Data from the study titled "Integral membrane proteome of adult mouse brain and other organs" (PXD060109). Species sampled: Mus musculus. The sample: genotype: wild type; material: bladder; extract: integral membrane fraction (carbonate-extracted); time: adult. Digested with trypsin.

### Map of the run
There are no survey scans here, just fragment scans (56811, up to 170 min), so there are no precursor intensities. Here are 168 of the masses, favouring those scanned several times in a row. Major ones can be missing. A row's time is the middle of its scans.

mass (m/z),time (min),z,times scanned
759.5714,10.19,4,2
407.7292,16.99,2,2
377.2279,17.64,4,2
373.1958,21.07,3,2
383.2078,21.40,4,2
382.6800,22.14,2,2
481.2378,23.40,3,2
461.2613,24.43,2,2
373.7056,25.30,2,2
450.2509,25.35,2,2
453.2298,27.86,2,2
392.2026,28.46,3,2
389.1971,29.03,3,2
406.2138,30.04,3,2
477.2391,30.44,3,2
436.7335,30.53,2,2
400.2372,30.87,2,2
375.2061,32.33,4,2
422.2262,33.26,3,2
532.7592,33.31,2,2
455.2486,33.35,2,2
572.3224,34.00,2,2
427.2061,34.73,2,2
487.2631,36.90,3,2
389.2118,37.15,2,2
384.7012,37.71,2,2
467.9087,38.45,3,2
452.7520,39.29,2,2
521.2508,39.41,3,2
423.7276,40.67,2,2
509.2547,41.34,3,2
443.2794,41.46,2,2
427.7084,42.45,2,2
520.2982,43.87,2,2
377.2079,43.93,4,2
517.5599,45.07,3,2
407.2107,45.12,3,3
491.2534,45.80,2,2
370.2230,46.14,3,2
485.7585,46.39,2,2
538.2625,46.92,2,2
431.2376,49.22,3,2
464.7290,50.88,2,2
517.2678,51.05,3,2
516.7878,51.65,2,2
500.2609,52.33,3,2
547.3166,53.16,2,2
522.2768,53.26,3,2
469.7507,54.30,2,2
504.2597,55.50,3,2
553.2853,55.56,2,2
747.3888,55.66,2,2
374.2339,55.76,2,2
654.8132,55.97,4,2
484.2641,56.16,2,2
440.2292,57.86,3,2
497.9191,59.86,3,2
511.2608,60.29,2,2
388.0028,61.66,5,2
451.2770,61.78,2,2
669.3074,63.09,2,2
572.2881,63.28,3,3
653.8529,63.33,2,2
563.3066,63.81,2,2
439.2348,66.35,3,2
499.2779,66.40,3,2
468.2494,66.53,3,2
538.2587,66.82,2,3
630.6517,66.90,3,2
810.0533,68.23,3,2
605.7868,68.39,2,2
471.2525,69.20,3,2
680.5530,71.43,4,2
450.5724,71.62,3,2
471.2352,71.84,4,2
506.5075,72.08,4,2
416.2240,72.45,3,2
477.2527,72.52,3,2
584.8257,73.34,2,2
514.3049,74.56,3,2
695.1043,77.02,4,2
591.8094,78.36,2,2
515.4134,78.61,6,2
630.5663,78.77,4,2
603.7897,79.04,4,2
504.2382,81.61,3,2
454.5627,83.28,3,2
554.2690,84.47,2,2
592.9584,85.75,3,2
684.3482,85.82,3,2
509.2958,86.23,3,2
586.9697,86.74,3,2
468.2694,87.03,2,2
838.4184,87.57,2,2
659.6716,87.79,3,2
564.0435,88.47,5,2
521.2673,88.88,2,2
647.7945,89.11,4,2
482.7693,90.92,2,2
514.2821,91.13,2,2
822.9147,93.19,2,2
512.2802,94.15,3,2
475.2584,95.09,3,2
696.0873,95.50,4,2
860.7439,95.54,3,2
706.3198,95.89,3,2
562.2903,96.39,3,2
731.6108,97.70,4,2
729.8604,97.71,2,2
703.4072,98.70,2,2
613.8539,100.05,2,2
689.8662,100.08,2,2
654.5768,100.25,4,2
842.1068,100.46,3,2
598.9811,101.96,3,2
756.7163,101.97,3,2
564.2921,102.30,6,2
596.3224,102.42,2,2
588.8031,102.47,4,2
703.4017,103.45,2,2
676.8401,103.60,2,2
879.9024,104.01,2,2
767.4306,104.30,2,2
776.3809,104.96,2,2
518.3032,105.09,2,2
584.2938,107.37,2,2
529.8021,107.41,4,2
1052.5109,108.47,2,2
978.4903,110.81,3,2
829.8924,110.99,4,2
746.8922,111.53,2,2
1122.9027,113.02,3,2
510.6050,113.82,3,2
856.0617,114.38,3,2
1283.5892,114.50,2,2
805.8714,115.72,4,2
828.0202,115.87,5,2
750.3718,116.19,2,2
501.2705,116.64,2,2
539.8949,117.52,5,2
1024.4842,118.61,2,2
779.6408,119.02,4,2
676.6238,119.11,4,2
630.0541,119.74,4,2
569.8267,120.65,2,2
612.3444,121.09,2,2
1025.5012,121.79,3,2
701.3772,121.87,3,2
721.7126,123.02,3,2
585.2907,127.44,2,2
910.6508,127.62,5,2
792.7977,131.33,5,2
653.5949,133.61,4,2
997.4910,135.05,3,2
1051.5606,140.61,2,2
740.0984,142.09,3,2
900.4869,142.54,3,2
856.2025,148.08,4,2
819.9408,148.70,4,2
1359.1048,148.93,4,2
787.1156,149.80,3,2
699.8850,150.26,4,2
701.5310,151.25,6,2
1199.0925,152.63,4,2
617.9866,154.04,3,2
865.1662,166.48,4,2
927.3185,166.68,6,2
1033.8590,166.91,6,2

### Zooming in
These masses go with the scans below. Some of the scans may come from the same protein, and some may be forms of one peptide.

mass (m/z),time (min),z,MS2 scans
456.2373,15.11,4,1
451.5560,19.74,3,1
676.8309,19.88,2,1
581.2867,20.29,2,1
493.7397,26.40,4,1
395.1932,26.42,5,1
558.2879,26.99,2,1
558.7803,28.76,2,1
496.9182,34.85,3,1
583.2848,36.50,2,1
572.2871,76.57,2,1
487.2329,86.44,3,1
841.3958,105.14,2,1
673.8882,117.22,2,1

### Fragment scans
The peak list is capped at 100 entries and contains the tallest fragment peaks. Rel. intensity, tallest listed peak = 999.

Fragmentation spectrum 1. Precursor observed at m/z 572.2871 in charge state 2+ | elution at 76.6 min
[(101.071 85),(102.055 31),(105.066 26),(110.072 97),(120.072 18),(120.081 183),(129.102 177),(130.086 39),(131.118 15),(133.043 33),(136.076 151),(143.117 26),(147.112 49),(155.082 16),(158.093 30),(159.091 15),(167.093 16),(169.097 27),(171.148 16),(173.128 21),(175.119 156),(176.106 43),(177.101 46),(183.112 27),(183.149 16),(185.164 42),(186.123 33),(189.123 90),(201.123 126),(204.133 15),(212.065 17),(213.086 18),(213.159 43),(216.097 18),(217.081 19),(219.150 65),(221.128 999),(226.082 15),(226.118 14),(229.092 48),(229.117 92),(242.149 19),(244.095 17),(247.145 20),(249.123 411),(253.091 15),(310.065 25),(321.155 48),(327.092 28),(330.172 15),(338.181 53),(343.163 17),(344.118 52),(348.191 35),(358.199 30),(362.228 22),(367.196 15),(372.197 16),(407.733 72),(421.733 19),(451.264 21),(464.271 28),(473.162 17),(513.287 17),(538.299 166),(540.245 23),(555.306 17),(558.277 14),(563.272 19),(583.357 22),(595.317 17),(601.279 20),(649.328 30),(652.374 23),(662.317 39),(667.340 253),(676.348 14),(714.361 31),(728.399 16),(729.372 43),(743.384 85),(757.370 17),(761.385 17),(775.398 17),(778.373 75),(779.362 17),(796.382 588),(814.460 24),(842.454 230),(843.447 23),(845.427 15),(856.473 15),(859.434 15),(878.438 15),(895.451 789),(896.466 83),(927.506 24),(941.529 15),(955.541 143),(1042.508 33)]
Labelled peaks: 175.119: y1 | 338.181: y2 | 451.264: y3 | 538.299: y4 | 667.340: y5 | 796.382: y6 | 895.451: y7 | 1042.508: y8 | 249.123: b2 | 348.191: b3 | 158.093: y1-NH3 | 321.155: y2-NH3 | 649.328: y5-H2O | 778.373: y6-H2O | 779.362: y6-NH3 | 221.128: a2 | 173.128: int(SI-CO) | 183.112: int(SI-H2O) | 201.123: int(SI) | 217.081: int(ES) | 219.150: int(FV-CO) | 229.117: int(VE) | 247.145: int(FV) | 102.055: immonium E | 120.081: immonium F | 136.076: immonium Y
Sequences that fit:
1. TFVEESIYR [0.99]

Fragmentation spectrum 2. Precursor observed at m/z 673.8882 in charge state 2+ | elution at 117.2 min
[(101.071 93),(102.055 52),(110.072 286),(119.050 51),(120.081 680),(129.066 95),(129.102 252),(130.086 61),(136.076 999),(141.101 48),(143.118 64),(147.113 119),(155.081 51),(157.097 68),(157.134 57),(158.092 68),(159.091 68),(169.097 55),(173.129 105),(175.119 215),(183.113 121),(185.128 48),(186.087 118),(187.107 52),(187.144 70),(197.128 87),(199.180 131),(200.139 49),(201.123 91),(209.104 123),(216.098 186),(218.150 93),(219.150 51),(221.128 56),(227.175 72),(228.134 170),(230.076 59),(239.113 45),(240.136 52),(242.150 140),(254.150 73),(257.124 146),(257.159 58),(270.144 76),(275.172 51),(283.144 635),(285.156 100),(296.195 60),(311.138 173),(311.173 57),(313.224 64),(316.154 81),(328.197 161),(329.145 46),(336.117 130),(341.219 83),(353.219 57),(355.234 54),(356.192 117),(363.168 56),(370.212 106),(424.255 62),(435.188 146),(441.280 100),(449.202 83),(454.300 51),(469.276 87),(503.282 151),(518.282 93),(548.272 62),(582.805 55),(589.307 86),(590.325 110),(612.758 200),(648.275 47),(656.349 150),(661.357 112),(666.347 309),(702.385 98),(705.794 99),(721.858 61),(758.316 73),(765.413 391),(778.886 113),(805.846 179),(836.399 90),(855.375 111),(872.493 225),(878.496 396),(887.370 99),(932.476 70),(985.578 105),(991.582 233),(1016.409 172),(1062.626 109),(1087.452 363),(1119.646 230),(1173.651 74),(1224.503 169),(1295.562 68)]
Labelled peaks: 147.113: y1 | 218.150: y2 | 503.282: y4 | 666.347: y5 | 765.413: y6 | 878.496: y7 | 991.582: y8 | 1062.626: y9 | 1119.646: y10 | 129.066: b2 | 228.134: b3 | 285.156: b4 | 356.192: b5 | 469.276: b6 | 129.102: y1-H2O | 130.086: y1-NH3 | 201.123: y2-NH3 | 313.224: y3-H2O | 101.071: a2 | 200.139: a3 | 257.159: a4 | 328.197: a5 | 441.280: a6 | 242.150: int(GAL) | 341.219: int(VGAL) | 355.234: int(GALL) | 435.188: int(VYD[+57.0215]) | 449.202: int(YD[+57.0215]I) | 548.272: int(LVYD[+57.0215]) | 136.076: immonium Y
Sequences that fit:
1. GAVGALLVYD[+57.0215]IAK [0.75]

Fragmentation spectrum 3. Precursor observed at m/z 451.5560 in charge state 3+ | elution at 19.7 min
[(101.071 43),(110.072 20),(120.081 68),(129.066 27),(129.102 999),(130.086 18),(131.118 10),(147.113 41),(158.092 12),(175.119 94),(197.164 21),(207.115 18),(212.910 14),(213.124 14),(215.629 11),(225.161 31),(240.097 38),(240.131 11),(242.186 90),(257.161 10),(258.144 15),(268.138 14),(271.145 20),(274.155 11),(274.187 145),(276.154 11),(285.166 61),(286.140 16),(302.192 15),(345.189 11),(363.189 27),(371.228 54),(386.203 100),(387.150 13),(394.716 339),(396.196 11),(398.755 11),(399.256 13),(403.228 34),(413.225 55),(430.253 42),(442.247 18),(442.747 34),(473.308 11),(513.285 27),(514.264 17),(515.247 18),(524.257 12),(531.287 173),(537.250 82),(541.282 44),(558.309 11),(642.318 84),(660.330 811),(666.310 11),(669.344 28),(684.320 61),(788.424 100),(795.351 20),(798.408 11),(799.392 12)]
Labelled peaks: 147.113: y1 | 276.154: y2 | 363.189: y3 | 537.250: y5 | 684.320: y6 | 285.166: b2 | 413.225: b3 | 207.115: b3++ | 541.282: b4 | 271.145: b4++ | 669.344: b5 | 129.102: y1-H2O | 130.086: y1-NH3 | 258.144: y2-H2O | 666.310: y6-H2O | 795.351: y7-NH3 | 268.138: b2-NH3 | 396.196: b3-NH3 | 524.257: b4-NH3 | 798.408: b6-H2O | 799.392: b6-NH3 | 513.285: a4 | 101.071: immonium Q | 120.081: immonium F
Sequences that fit:
1. RQQQQFSSSEK [0.99]

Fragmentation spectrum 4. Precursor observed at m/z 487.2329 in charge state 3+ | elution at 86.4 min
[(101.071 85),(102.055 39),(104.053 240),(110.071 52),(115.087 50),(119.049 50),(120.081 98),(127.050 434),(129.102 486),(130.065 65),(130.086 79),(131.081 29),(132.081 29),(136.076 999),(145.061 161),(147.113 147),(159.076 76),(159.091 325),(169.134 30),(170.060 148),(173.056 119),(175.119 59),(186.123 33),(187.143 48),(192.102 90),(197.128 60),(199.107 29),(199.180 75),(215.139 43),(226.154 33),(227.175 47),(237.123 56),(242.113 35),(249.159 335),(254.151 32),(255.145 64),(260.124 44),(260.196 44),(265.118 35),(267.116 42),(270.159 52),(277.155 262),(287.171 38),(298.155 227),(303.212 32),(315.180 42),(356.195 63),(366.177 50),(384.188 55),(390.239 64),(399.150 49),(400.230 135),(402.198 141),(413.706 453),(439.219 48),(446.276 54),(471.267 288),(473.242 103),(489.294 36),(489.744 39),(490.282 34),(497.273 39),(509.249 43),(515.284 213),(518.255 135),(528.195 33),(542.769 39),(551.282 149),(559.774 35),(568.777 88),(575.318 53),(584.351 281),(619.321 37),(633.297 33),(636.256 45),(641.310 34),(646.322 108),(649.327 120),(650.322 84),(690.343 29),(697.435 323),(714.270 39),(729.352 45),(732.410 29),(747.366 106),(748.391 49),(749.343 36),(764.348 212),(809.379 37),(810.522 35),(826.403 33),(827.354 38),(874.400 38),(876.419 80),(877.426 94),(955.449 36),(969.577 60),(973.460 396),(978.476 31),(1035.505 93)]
Labelled peaks: 147.113: y1 | 260.196: y2 | 446.276: y3 | 575.318: y4 | 690.343: y5 | 747.366: y6 | 973.460: y8 | 551.282: y9++ | 173.056: b2 | 129.102: y1-H2O | 130.086: y1-NH3 | 729.352: y6-H2O | 955.449: y8-H2O | 542.769: y9-NH3++ | 145.061: a2 | 102.055: immonium E | 159.091: immonium W
Sequences that fit:
1. GDWKPEGDEWLK [0.99]
Probable second peptide in the scan: KGTDIMYTGTLDC[+57.0215]WRK (4+), giving 186.123: b2 | 287.171: b3 | 303.212: y2 | 402.198: b4 | 489.294: y3 | 515.284: b5 | 646.322: b6 | 649.327: y4 | 764.348: y5 | 978.476: y7 | 1035.505: y8

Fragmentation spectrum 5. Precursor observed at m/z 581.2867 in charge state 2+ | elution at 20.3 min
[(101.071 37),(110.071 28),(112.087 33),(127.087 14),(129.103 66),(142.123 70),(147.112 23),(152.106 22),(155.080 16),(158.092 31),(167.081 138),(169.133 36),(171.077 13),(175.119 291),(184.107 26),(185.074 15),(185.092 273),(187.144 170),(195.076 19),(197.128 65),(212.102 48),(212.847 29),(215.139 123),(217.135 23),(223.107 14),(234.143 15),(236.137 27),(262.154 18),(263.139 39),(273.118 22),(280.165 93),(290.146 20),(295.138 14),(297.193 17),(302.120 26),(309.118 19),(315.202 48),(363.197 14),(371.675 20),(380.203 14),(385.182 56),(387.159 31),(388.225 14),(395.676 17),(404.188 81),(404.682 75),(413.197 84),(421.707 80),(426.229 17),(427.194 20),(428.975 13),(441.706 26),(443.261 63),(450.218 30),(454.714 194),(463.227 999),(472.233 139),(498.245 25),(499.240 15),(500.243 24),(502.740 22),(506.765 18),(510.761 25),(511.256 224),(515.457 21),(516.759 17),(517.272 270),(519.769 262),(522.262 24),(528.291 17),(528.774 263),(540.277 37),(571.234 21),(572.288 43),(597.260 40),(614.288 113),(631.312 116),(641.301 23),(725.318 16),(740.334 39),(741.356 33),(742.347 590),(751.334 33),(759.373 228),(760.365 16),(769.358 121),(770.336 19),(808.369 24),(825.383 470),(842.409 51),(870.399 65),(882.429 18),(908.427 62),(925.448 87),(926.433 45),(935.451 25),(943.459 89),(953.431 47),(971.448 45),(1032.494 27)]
Labelled peaks: -
Sequences that fit: unidentified

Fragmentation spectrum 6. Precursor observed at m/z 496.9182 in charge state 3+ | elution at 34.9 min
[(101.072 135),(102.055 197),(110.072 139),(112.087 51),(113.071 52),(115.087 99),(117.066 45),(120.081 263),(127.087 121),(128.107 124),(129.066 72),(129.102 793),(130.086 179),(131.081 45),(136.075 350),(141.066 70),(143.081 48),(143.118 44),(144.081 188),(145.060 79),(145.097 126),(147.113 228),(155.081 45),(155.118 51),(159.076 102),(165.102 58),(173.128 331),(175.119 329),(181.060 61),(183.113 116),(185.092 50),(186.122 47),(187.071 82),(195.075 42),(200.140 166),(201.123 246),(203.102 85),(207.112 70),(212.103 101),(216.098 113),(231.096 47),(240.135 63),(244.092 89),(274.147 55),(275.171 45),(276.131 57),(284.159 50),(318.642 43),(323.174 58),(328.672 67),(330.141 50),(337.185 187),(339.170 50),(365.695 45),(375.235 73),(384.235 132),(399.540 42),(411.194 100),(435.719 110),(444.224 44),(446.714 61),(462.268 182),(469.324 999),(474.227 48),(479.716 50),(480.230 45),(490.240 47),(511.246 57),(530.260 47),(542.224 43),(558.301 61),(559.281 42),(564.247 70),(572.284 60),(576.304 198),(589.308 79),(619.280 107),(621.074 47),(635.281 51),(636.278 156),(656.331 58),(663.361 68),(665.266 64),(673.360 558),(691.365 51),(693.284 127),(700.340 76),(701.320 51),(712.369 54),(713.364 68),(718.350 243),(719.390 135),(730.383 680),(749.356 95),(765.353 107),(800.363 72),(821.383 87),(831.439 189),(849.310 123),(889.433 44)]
Labelled peaks: 175.119: y1 | 375.235: y3 | 462.268: y4 | 576.304: y5 | 673.360: y6 | 337.185: y6++ | 730.383: y7 | 365.695: y7++ | 831.439: y8 | 201.123: b2 | 530.260: b6 | 558.301: y5-H2O | 559.281: y5-NH3 | 656.331: y6-NH3 | 328.672: y6-NH3++ | 712.369: y7-H2O | 713.364: y7-NH3 | 183.113: b2-H2O | 284.159: b3-H2O | 173.128: a2 | 216.098: int(TGG) | 330.141: int(TGGN) | 101.072: immonium Q | 112.087: immonium R-NH3
Sequences that fit:
1. VTTGGNQTGPNSSIR [0.99]

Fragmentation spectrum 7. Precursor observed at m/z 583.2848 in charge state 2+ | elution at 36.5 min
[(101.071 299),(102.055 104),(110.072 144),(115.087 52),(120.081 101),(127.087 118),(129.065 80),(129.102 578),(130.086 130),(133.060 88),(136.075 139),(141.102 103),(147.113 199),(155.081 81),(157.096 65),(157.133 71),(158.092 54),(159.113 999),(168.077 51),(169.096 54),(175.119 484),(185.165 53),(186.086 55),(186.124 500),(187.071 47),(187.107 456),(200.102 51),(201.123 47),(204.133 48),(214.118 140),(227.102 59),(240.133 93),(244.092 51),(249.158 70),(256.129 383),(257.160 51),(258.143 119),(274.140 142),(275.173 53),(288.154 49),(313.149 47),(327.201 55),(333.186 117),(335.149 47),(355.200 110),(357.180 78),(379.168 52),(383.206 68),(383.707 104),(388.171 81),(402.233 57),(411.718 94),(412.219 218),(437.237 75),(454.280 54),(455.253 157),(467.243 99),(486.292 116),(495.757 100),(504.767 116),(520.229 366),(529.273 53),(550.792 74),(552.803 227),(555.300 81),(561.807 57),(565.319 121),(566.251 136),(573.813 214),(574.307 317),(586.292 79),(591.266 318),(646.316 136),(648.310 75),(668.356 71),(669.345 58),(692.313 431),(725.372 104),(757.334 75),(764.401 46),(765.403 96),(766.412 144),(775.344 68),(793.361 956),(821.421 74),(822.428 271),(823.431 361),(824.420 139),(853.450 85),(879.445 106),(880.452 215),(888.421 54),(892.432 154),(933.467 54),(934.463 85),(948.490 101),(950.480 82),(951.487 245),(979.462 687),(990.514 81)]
Labelled peaks: 175.119: y1 | 335.149: y2 | 520.229: y4 | 591.266: y5 | 692.313: y6 | 793.361: y7 | 892.432: y8 | 979.462: y9 | 187.107: b2 | 274.140: b3 | 158.092: y1-NH3 | 775.344: y7-H2O | 169.096: b2-H2O | 256.129: b3-H2O | 355.200: b4-H2O | 159.113: a2 | 288.154: int(SVT) | 101.071: immonium Q
Sequences that fit:
1. SVSVTTAGQC[+57.0215]R [0.99]

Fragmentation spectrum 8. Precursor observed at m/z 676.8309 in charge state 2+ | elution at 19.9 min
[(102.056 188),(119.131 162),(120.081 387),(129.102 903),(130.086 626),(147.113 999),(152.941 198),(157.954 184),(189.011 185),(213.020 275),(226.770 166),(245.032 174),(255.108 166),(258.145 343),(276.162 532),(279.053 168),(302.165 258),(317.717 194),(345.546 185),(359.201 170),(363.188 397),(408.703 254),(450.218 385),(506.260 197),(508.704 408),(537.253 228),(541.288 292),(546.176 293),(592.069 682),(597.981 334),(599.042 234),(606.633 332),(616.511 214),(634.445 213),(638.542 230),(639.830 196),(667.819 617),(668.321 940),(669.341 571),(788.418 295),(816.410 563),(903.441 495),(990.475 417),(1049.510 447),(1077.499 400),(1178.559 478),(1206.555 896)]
Same neutral mass as scan 3, at another charge and at about the same time. The peaks in common include that scan's b4, b5, y1, y3 and y5.
Labelled peaks: 147.113: y1 | 363.188: y3 | 450.218: y4 | 537.253: y5 | 541.288: b4 | 669.341: b5 | 816.410: b6 | 408.703: b6++ | 903.441: b7 | 990.475: b8 | 1077.499: b9 | 1206.555: b10 | 129.102: y1-H2O | 130.086: y1-NH3 | 258.145: y2-H2O | 788.418: a6 | 1049.510: a9 | 1178.559: a10 | 667.819: precursor-H2O++ | 668.321: precursor-NH3++ | 102.056: immonium E | 120.081: immonium F
Sequences that fit:
1. RQQQQFSSSEK [0.99]

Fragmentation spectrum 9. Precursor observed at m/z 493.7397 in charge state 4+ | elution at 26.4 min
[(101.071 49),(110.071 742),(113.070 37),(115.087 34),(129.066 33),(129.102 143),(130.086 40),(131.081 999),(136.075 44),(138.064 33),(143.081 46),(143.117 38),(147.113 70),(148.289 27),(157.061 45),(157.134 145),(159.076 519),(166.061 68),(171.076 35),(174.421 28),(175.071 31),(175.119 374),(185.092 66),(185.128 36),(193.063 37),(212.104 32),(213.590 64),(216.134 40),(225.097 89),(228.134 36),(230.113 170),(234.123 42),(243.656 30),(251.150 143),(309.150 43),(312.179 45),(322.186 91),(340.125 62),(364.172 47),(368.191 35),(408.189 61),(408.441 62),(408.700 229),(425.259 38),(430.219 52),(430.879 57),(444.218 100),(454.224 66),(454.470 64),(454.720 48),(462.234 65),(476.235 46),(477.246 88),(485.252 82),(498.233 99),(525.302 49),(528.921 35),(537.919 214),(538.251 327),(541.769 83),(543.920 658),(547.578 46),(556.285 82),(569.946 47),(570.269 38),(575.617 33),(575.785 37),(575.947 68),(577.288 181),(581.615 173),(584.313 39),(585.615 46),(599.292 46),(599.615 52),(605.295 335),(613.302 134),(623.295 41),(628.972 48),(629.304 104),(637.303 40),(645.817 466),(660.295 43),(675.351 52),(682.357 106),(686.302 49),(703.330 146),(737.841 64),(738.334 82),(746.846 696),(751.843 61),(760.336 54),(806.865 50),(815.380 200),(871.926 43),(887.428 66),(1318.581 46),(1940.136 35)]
Labelled peaks: 175.119: y1 | 312.179: y2 | 425.259: y3 | 682.357: y5 | 477.246: y7++ | 541.769: y8++ | 577.288: y9++ | 645.817: y10++ | 430.879: y10+++ | 703.330: y11++ | 746.846: y12++ | 498.233: y12+++ | 815.380: y13++ | 543.920: y13+++ | 871.926: y14++ | 581.615: y14+++ | 605.295: y15+++ | 454.224: y15++++ | 628.972: y16+++ | 159.076: b2 | 230.113: b3 | 637.303: y10-NH3++ | 737.841: y12-H2O++ | 738.334: y12-NH3++ | 806.865: y13-NH3++ | 212.104: b3-H2O | 131.081: a2 | 115.087: int(AA-CO) | 143.081: int(AA) | 157.134: int(AL-CO) | 185.128: int(AL) | 225.097: int(HS) | 251.150: int(LH) | 322.186: int(ALH) | 340.125: int(HSD) | 101.071: immonium Q | 110.071: immonium H | 629.304: y16+++ isotope
Sequences that fit:
1. SAALHSDHAERDQEIHR [0.99]

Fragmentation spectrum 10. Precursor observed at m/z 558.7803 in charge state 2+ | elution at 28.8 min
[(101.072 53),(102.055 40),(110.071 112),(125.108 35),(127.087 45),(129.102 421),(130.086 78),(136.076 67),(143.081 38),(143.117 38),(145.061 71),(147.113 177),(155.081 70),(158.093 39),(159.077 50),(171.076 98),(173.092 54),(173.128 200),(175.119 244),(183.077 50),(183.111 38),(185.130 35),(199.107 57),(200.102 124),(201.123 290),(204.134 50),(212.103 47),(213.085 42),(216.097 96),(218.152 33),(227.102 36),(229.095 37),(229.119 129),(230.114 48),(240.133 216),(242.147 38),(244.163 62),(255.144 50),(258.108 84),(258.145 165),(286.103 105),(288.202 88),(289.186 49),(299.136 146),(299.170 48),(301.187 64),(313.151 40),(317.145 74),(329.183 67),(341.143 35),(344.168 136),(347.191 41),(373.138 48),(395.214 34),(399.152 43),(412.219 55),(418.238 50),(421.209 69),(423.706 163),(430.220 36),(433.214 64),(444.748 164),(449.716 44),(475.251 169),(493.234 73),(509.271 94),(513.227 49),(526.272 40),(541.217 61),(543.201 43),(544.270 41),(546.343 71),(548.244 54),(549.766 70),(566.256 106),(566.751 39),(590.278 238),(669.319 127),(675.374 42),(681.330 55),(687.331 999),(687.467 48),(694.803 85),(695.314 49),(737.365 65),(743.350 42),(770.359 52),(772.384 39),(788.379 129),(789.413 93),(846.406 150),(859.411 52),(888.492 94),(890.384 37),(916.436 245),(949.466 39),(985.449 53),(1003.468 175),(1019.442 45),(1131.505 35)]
Labelled peaks: 147.113: y1 | 218.152: y2 | 289.186: y3 | 475.251: y5 | 590.278: y6 | 687.331: y7 | 344.168: y7++ | 788.379: y8 | 859.411: y9 | 916.436: y10 | 1003.468: y11 | 201.123: b2 | 258.145: b3 | 329.183: b4 | 129.102: y1-H2O | 130.086: y1-NH3 | 669.319: y7-H2O | 421.209: y9-H2O++ | 449.716: y10-H2O++ | 985.449: y11-H2O | 493.234: y11-H2O++ | 183.111: b2-H2O | 240.133: b3-H2O | 412.219: b5-H2O | 509.271: b6-H2O | 173.128: a2 | 301.187: a4 | 143.081: int(AA) | 145.061: int(SG) | 155.081: int(AT-H2O) | 173.092: int(AT) | 199.107: int(TP) | 212.103: int(GAT-H2O) | 213.085: int(PN[+0.9840]) | 216.097: int(SGA) | 230.114: int(GAT) | 258.108: int(GEA) | 317.145: int(SGAT) | 373.138: int(N[+0.9840]GEA) | 399.152: int(PN[+0.9840]GE) | 102.055: immonium E
Sequences that fit:
1. LSGATPN[+0.9840]GEAAK [0.99]

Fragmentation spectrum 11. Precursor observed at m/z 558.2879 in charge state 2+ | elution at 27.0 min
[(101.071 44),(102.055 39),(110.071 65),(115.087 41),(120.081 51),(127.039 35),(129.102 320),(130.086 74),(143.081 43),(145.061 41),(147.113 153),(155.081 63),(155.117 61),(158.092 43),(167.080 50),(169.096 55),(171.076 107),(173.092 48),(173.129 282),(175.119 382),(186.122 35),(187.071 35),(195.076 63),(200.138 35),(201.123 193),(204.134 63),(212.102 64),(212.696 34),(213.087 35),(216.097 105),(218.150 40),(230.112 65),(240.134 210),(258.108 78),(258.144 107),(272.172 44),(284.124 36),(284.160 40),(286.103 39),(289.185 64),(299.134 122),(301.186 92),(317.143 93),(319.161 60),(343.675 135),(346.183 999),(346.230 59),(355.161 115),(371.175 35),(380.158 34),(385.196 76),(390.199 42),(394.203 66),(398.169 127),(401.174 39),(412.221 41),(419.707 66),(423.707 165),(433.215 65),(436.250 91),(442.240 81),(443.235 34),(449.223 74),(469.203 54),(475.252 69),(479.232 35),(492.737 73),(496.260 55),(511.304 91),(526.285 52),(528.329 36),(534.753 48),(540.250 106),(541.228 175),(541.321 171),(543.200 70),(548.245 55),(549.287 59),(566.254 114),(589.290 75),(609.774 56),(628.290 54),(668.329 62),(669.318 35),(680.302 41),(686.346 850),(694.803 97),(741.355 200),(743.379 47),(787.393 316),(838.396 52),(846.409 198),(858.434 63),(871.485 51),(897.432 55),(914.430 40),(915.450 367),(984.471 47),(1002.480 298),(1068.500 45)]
Against scan 10, this peptide measures about 0.98 Da lighter. The peaks in common include scan 10's b2, b3, y1, y2, y3 and y5. Shifted by that mass, divided by the ion's charge: that scan's y6 to 589.290, y7 to 686.346, y7++ to 343.675, y8 to 787.393, y9 to 858.434.
Labelled peaks: 147.113: y1 | 218.150: y2 | 289.185: y3 | 475.252: y5 | 589.290: y6 | 686.346: y7 | 343.675: y7++ | 787.393: y8 | 394.203: y8++ | 858.434: y9 | 915.450: y10 | 1002.480: y11 | 201.123: b2 | 258.144: b3 | 129.102: y1-H2O | 130.086: y1-NH3 | 200.138: y2-H2O | 668.329: y7-H2O | 669.318: y7-NH3 | 385.196: y8-H2O++ | 897.432: y10-H2O | 449.223: y10-H2O++ | 984.471: y11-H2O | 492.737: y11-H2O++ | 240.134: b3-H2O | 412.221: b5-H2O | 173.129: a2 | 549.287: precursor-H2O++ | 212.102: int(GAT-H2O) | 216.097: int(SGA) | 230.112: int(GAT) | 258.108: int(GEA) | 317.143: int(SGAT) | 398.169: int(PNGE) | 469.203: int(PNGEA) | 102.055: immonium E
Sequences that fit:
1. LSGATPNGEAAK [0.99]

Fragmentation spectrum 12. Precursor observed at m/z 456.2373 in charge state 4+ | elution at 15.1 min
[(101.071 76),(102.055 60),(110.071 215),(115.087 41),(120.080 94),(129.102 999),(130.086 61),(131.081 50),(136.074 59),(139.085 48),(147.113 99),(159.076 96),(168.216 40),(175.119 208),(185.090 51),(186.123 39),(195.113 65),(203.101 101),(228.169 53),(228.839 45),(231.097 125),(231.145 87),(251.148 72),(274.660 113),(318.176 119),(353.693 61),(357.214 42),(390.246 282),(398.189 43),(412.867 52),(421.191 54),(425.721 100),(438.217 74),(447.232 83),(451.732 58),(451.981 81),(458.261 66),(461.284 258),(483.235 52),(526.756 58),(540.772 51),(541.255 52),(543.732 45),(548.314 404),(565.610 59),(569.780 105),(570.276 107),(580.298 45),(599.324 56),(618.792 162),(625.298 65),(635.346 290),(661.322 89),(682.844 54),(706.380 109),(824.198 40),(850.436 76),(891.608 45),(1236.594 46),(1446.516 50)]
Labelled peaks: 175.119: y1 | 390.246: y3 | 461.284: y4 | 231.145: y4++ | 548.314: y5 | 274.660: y5++ | 635.346: y6 | 318.176: y6++ | 706.380: y7 | 353.693: y7++ | 850.436: y9 | 425.721: y9++ | 483.235: y10++ | 526.756: y11++ | 570.276: y12++ | 1236.594: y13 | 618.792: y13++ | 412.867: y13+++ | 682.844: y14++ | 458.261: b4 | 451.732: precursor-H2O++++ | 451.981: precursor-NH3++++ | 131.081: int(SA-CO) | 159.076: int(SA) | 185.090: int(PS) | 203.101: int(TE-CO) | 228.169: int(VK) | 231.097: int(TE) | 357.214: int(EVK) | 102.055: immonium E
Sequences that fit:
1. KTEVKPSSN[+0.9840]GSASSASKR [0.99]

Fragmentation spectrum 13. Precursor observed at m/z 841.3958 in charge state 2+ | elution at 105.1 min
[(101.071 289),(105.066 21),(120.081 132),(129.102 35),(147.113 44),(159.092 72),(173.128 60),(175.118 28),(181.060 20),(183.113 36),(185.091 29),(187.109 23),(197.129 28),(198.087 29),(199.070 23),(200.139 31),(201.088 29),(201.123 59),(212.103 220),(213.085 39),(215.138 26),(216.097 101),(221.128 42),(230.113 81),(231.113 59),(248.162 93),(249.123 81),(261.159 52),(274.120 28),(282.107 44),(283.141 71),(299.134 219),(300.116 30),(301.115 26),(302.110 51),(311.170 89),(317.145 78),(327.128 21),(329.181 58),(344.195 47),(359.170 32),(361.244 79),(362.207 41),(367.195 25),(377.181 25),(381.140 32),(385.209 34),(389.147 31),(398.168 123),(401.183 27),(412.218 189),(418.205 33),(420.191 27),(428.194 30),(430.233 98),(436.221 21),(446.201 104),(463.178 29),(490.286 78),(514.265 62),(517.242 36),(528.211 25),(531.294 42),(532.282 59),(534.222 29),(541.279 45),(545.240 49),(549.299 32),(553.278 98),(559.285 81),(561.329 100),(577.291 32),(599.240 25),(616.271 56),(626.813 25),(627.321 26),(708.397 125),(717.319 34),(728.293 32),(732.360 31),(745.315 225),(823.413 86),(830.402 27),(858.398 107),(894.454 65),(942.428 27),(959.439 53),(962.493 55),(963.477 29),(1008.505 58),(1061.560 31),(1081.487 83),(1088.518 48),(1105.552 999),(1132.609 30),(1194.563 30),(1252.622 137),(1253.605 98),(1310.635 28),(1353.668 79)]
Labelled peaks: -
Sequences that fit: unassigned

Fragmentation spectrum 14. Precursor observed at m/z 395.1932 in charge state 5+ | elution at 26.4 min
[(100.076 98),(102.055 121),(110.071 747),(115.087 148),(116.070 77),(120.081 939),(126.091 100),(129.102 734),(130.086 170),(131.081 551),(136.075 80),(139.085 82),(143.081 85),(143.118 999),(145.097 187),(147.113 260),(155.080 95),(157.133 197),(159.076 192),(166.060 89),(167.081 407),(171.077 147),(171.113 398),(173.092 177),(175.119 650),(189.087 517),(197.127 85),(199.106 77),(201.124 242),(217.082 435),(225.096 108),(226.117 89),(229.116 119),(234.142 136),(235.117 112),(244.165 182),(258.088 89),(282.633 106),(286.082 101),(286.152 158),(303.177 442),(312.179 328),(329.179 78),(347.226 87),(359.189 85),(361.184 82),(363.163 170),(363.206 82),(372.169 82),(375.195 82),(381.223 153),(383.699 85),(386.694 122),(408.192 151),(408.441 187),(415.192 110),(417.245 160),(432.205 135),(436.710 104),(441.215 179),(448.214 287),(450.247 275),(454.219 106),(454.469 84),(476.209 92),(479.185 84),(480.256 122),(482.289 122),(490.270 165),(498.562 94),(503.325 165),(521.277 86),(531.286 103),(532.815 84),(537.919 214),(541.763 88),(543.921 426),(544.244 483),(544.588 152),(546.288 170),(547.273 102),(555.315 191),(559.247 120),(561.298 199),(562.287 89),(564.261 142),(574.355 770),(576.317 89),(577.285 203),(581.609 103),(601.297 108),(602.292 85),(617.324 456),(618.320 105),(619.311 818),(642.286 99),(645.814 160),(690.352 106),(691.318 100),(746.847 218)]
The same neutral mass as scan 9, in a different charge state and at about the same time. The peaks in common include scan 9's y1, y2, y8++, y9++, y10++, y12++, y13+++ and y14+++.
Labelled peaks: 175.119: y1 | 312.179: y2 | 541.763: y8++ | 577.285: y9++ | 645.814: y10++ | 746.847: y12++ | 543.921: y13+++ | 581.609: y14+++ | 159.076: b2 | 480.256: b5 | 436.710: b9-H2O++ | 131.081: a2 | 102.055: immonium E | 110.071: immonium H
Sequences that fit:
1. SAALHSDHAERDQEIHR [0.99]

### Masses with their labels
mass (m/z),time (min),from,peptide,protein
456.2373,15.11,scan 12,KTEVKPSSN[+0.9840]GSASSASKR,Tmem38b
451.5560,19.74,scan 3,RQQQQFSSSEK,Tmem38b
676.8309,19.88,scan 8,RQQQQFSSSEK,Tmem38b
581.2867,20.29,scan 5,no label,-
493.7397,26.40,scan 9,SAALHSDHAERDQEIHR,Ppfibp2
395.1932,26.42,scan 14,SAALHSDHAERDQEIHR,Ppfibp2
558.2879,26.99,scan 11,LSGATPNGEAAK,Ppfibp2
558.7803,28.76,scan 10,LSGATPN[+0.9840]GEAAK,Ppfibp2
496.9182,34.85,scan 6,VTTGGNQTGPNSSIR,Mavs
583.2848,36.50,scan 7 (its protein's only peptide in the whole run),SVSVTTAGQC[+57.0215]R,Hip1 (rests on one peptide)
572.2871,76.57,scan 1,TFVEESIYR,Aldh1b1
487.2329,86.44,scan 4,GDWKPEGDEWLK,Tmem38b
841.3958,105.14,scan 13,no label,-
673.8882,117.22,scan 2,GAVGALLVYD[+57.0215]IAK (uncertain),"Rab11b (or a close relative), if the peptide is right"

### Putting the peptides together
- Scans 3, 4, 8 and 12: 3 peptides of Trimeric intracellular cation channel type B (Tmem38b, Q9DAV9). These scans cover residues 167-178 and 248-276 of its 292 residues.
- Scans 9, 10, 11 and 14: 2 peptides of Liprin-beta-2 (Ppfibp2, O35711). These scans cover residues 264-280 and 428-439 of its 882 residues.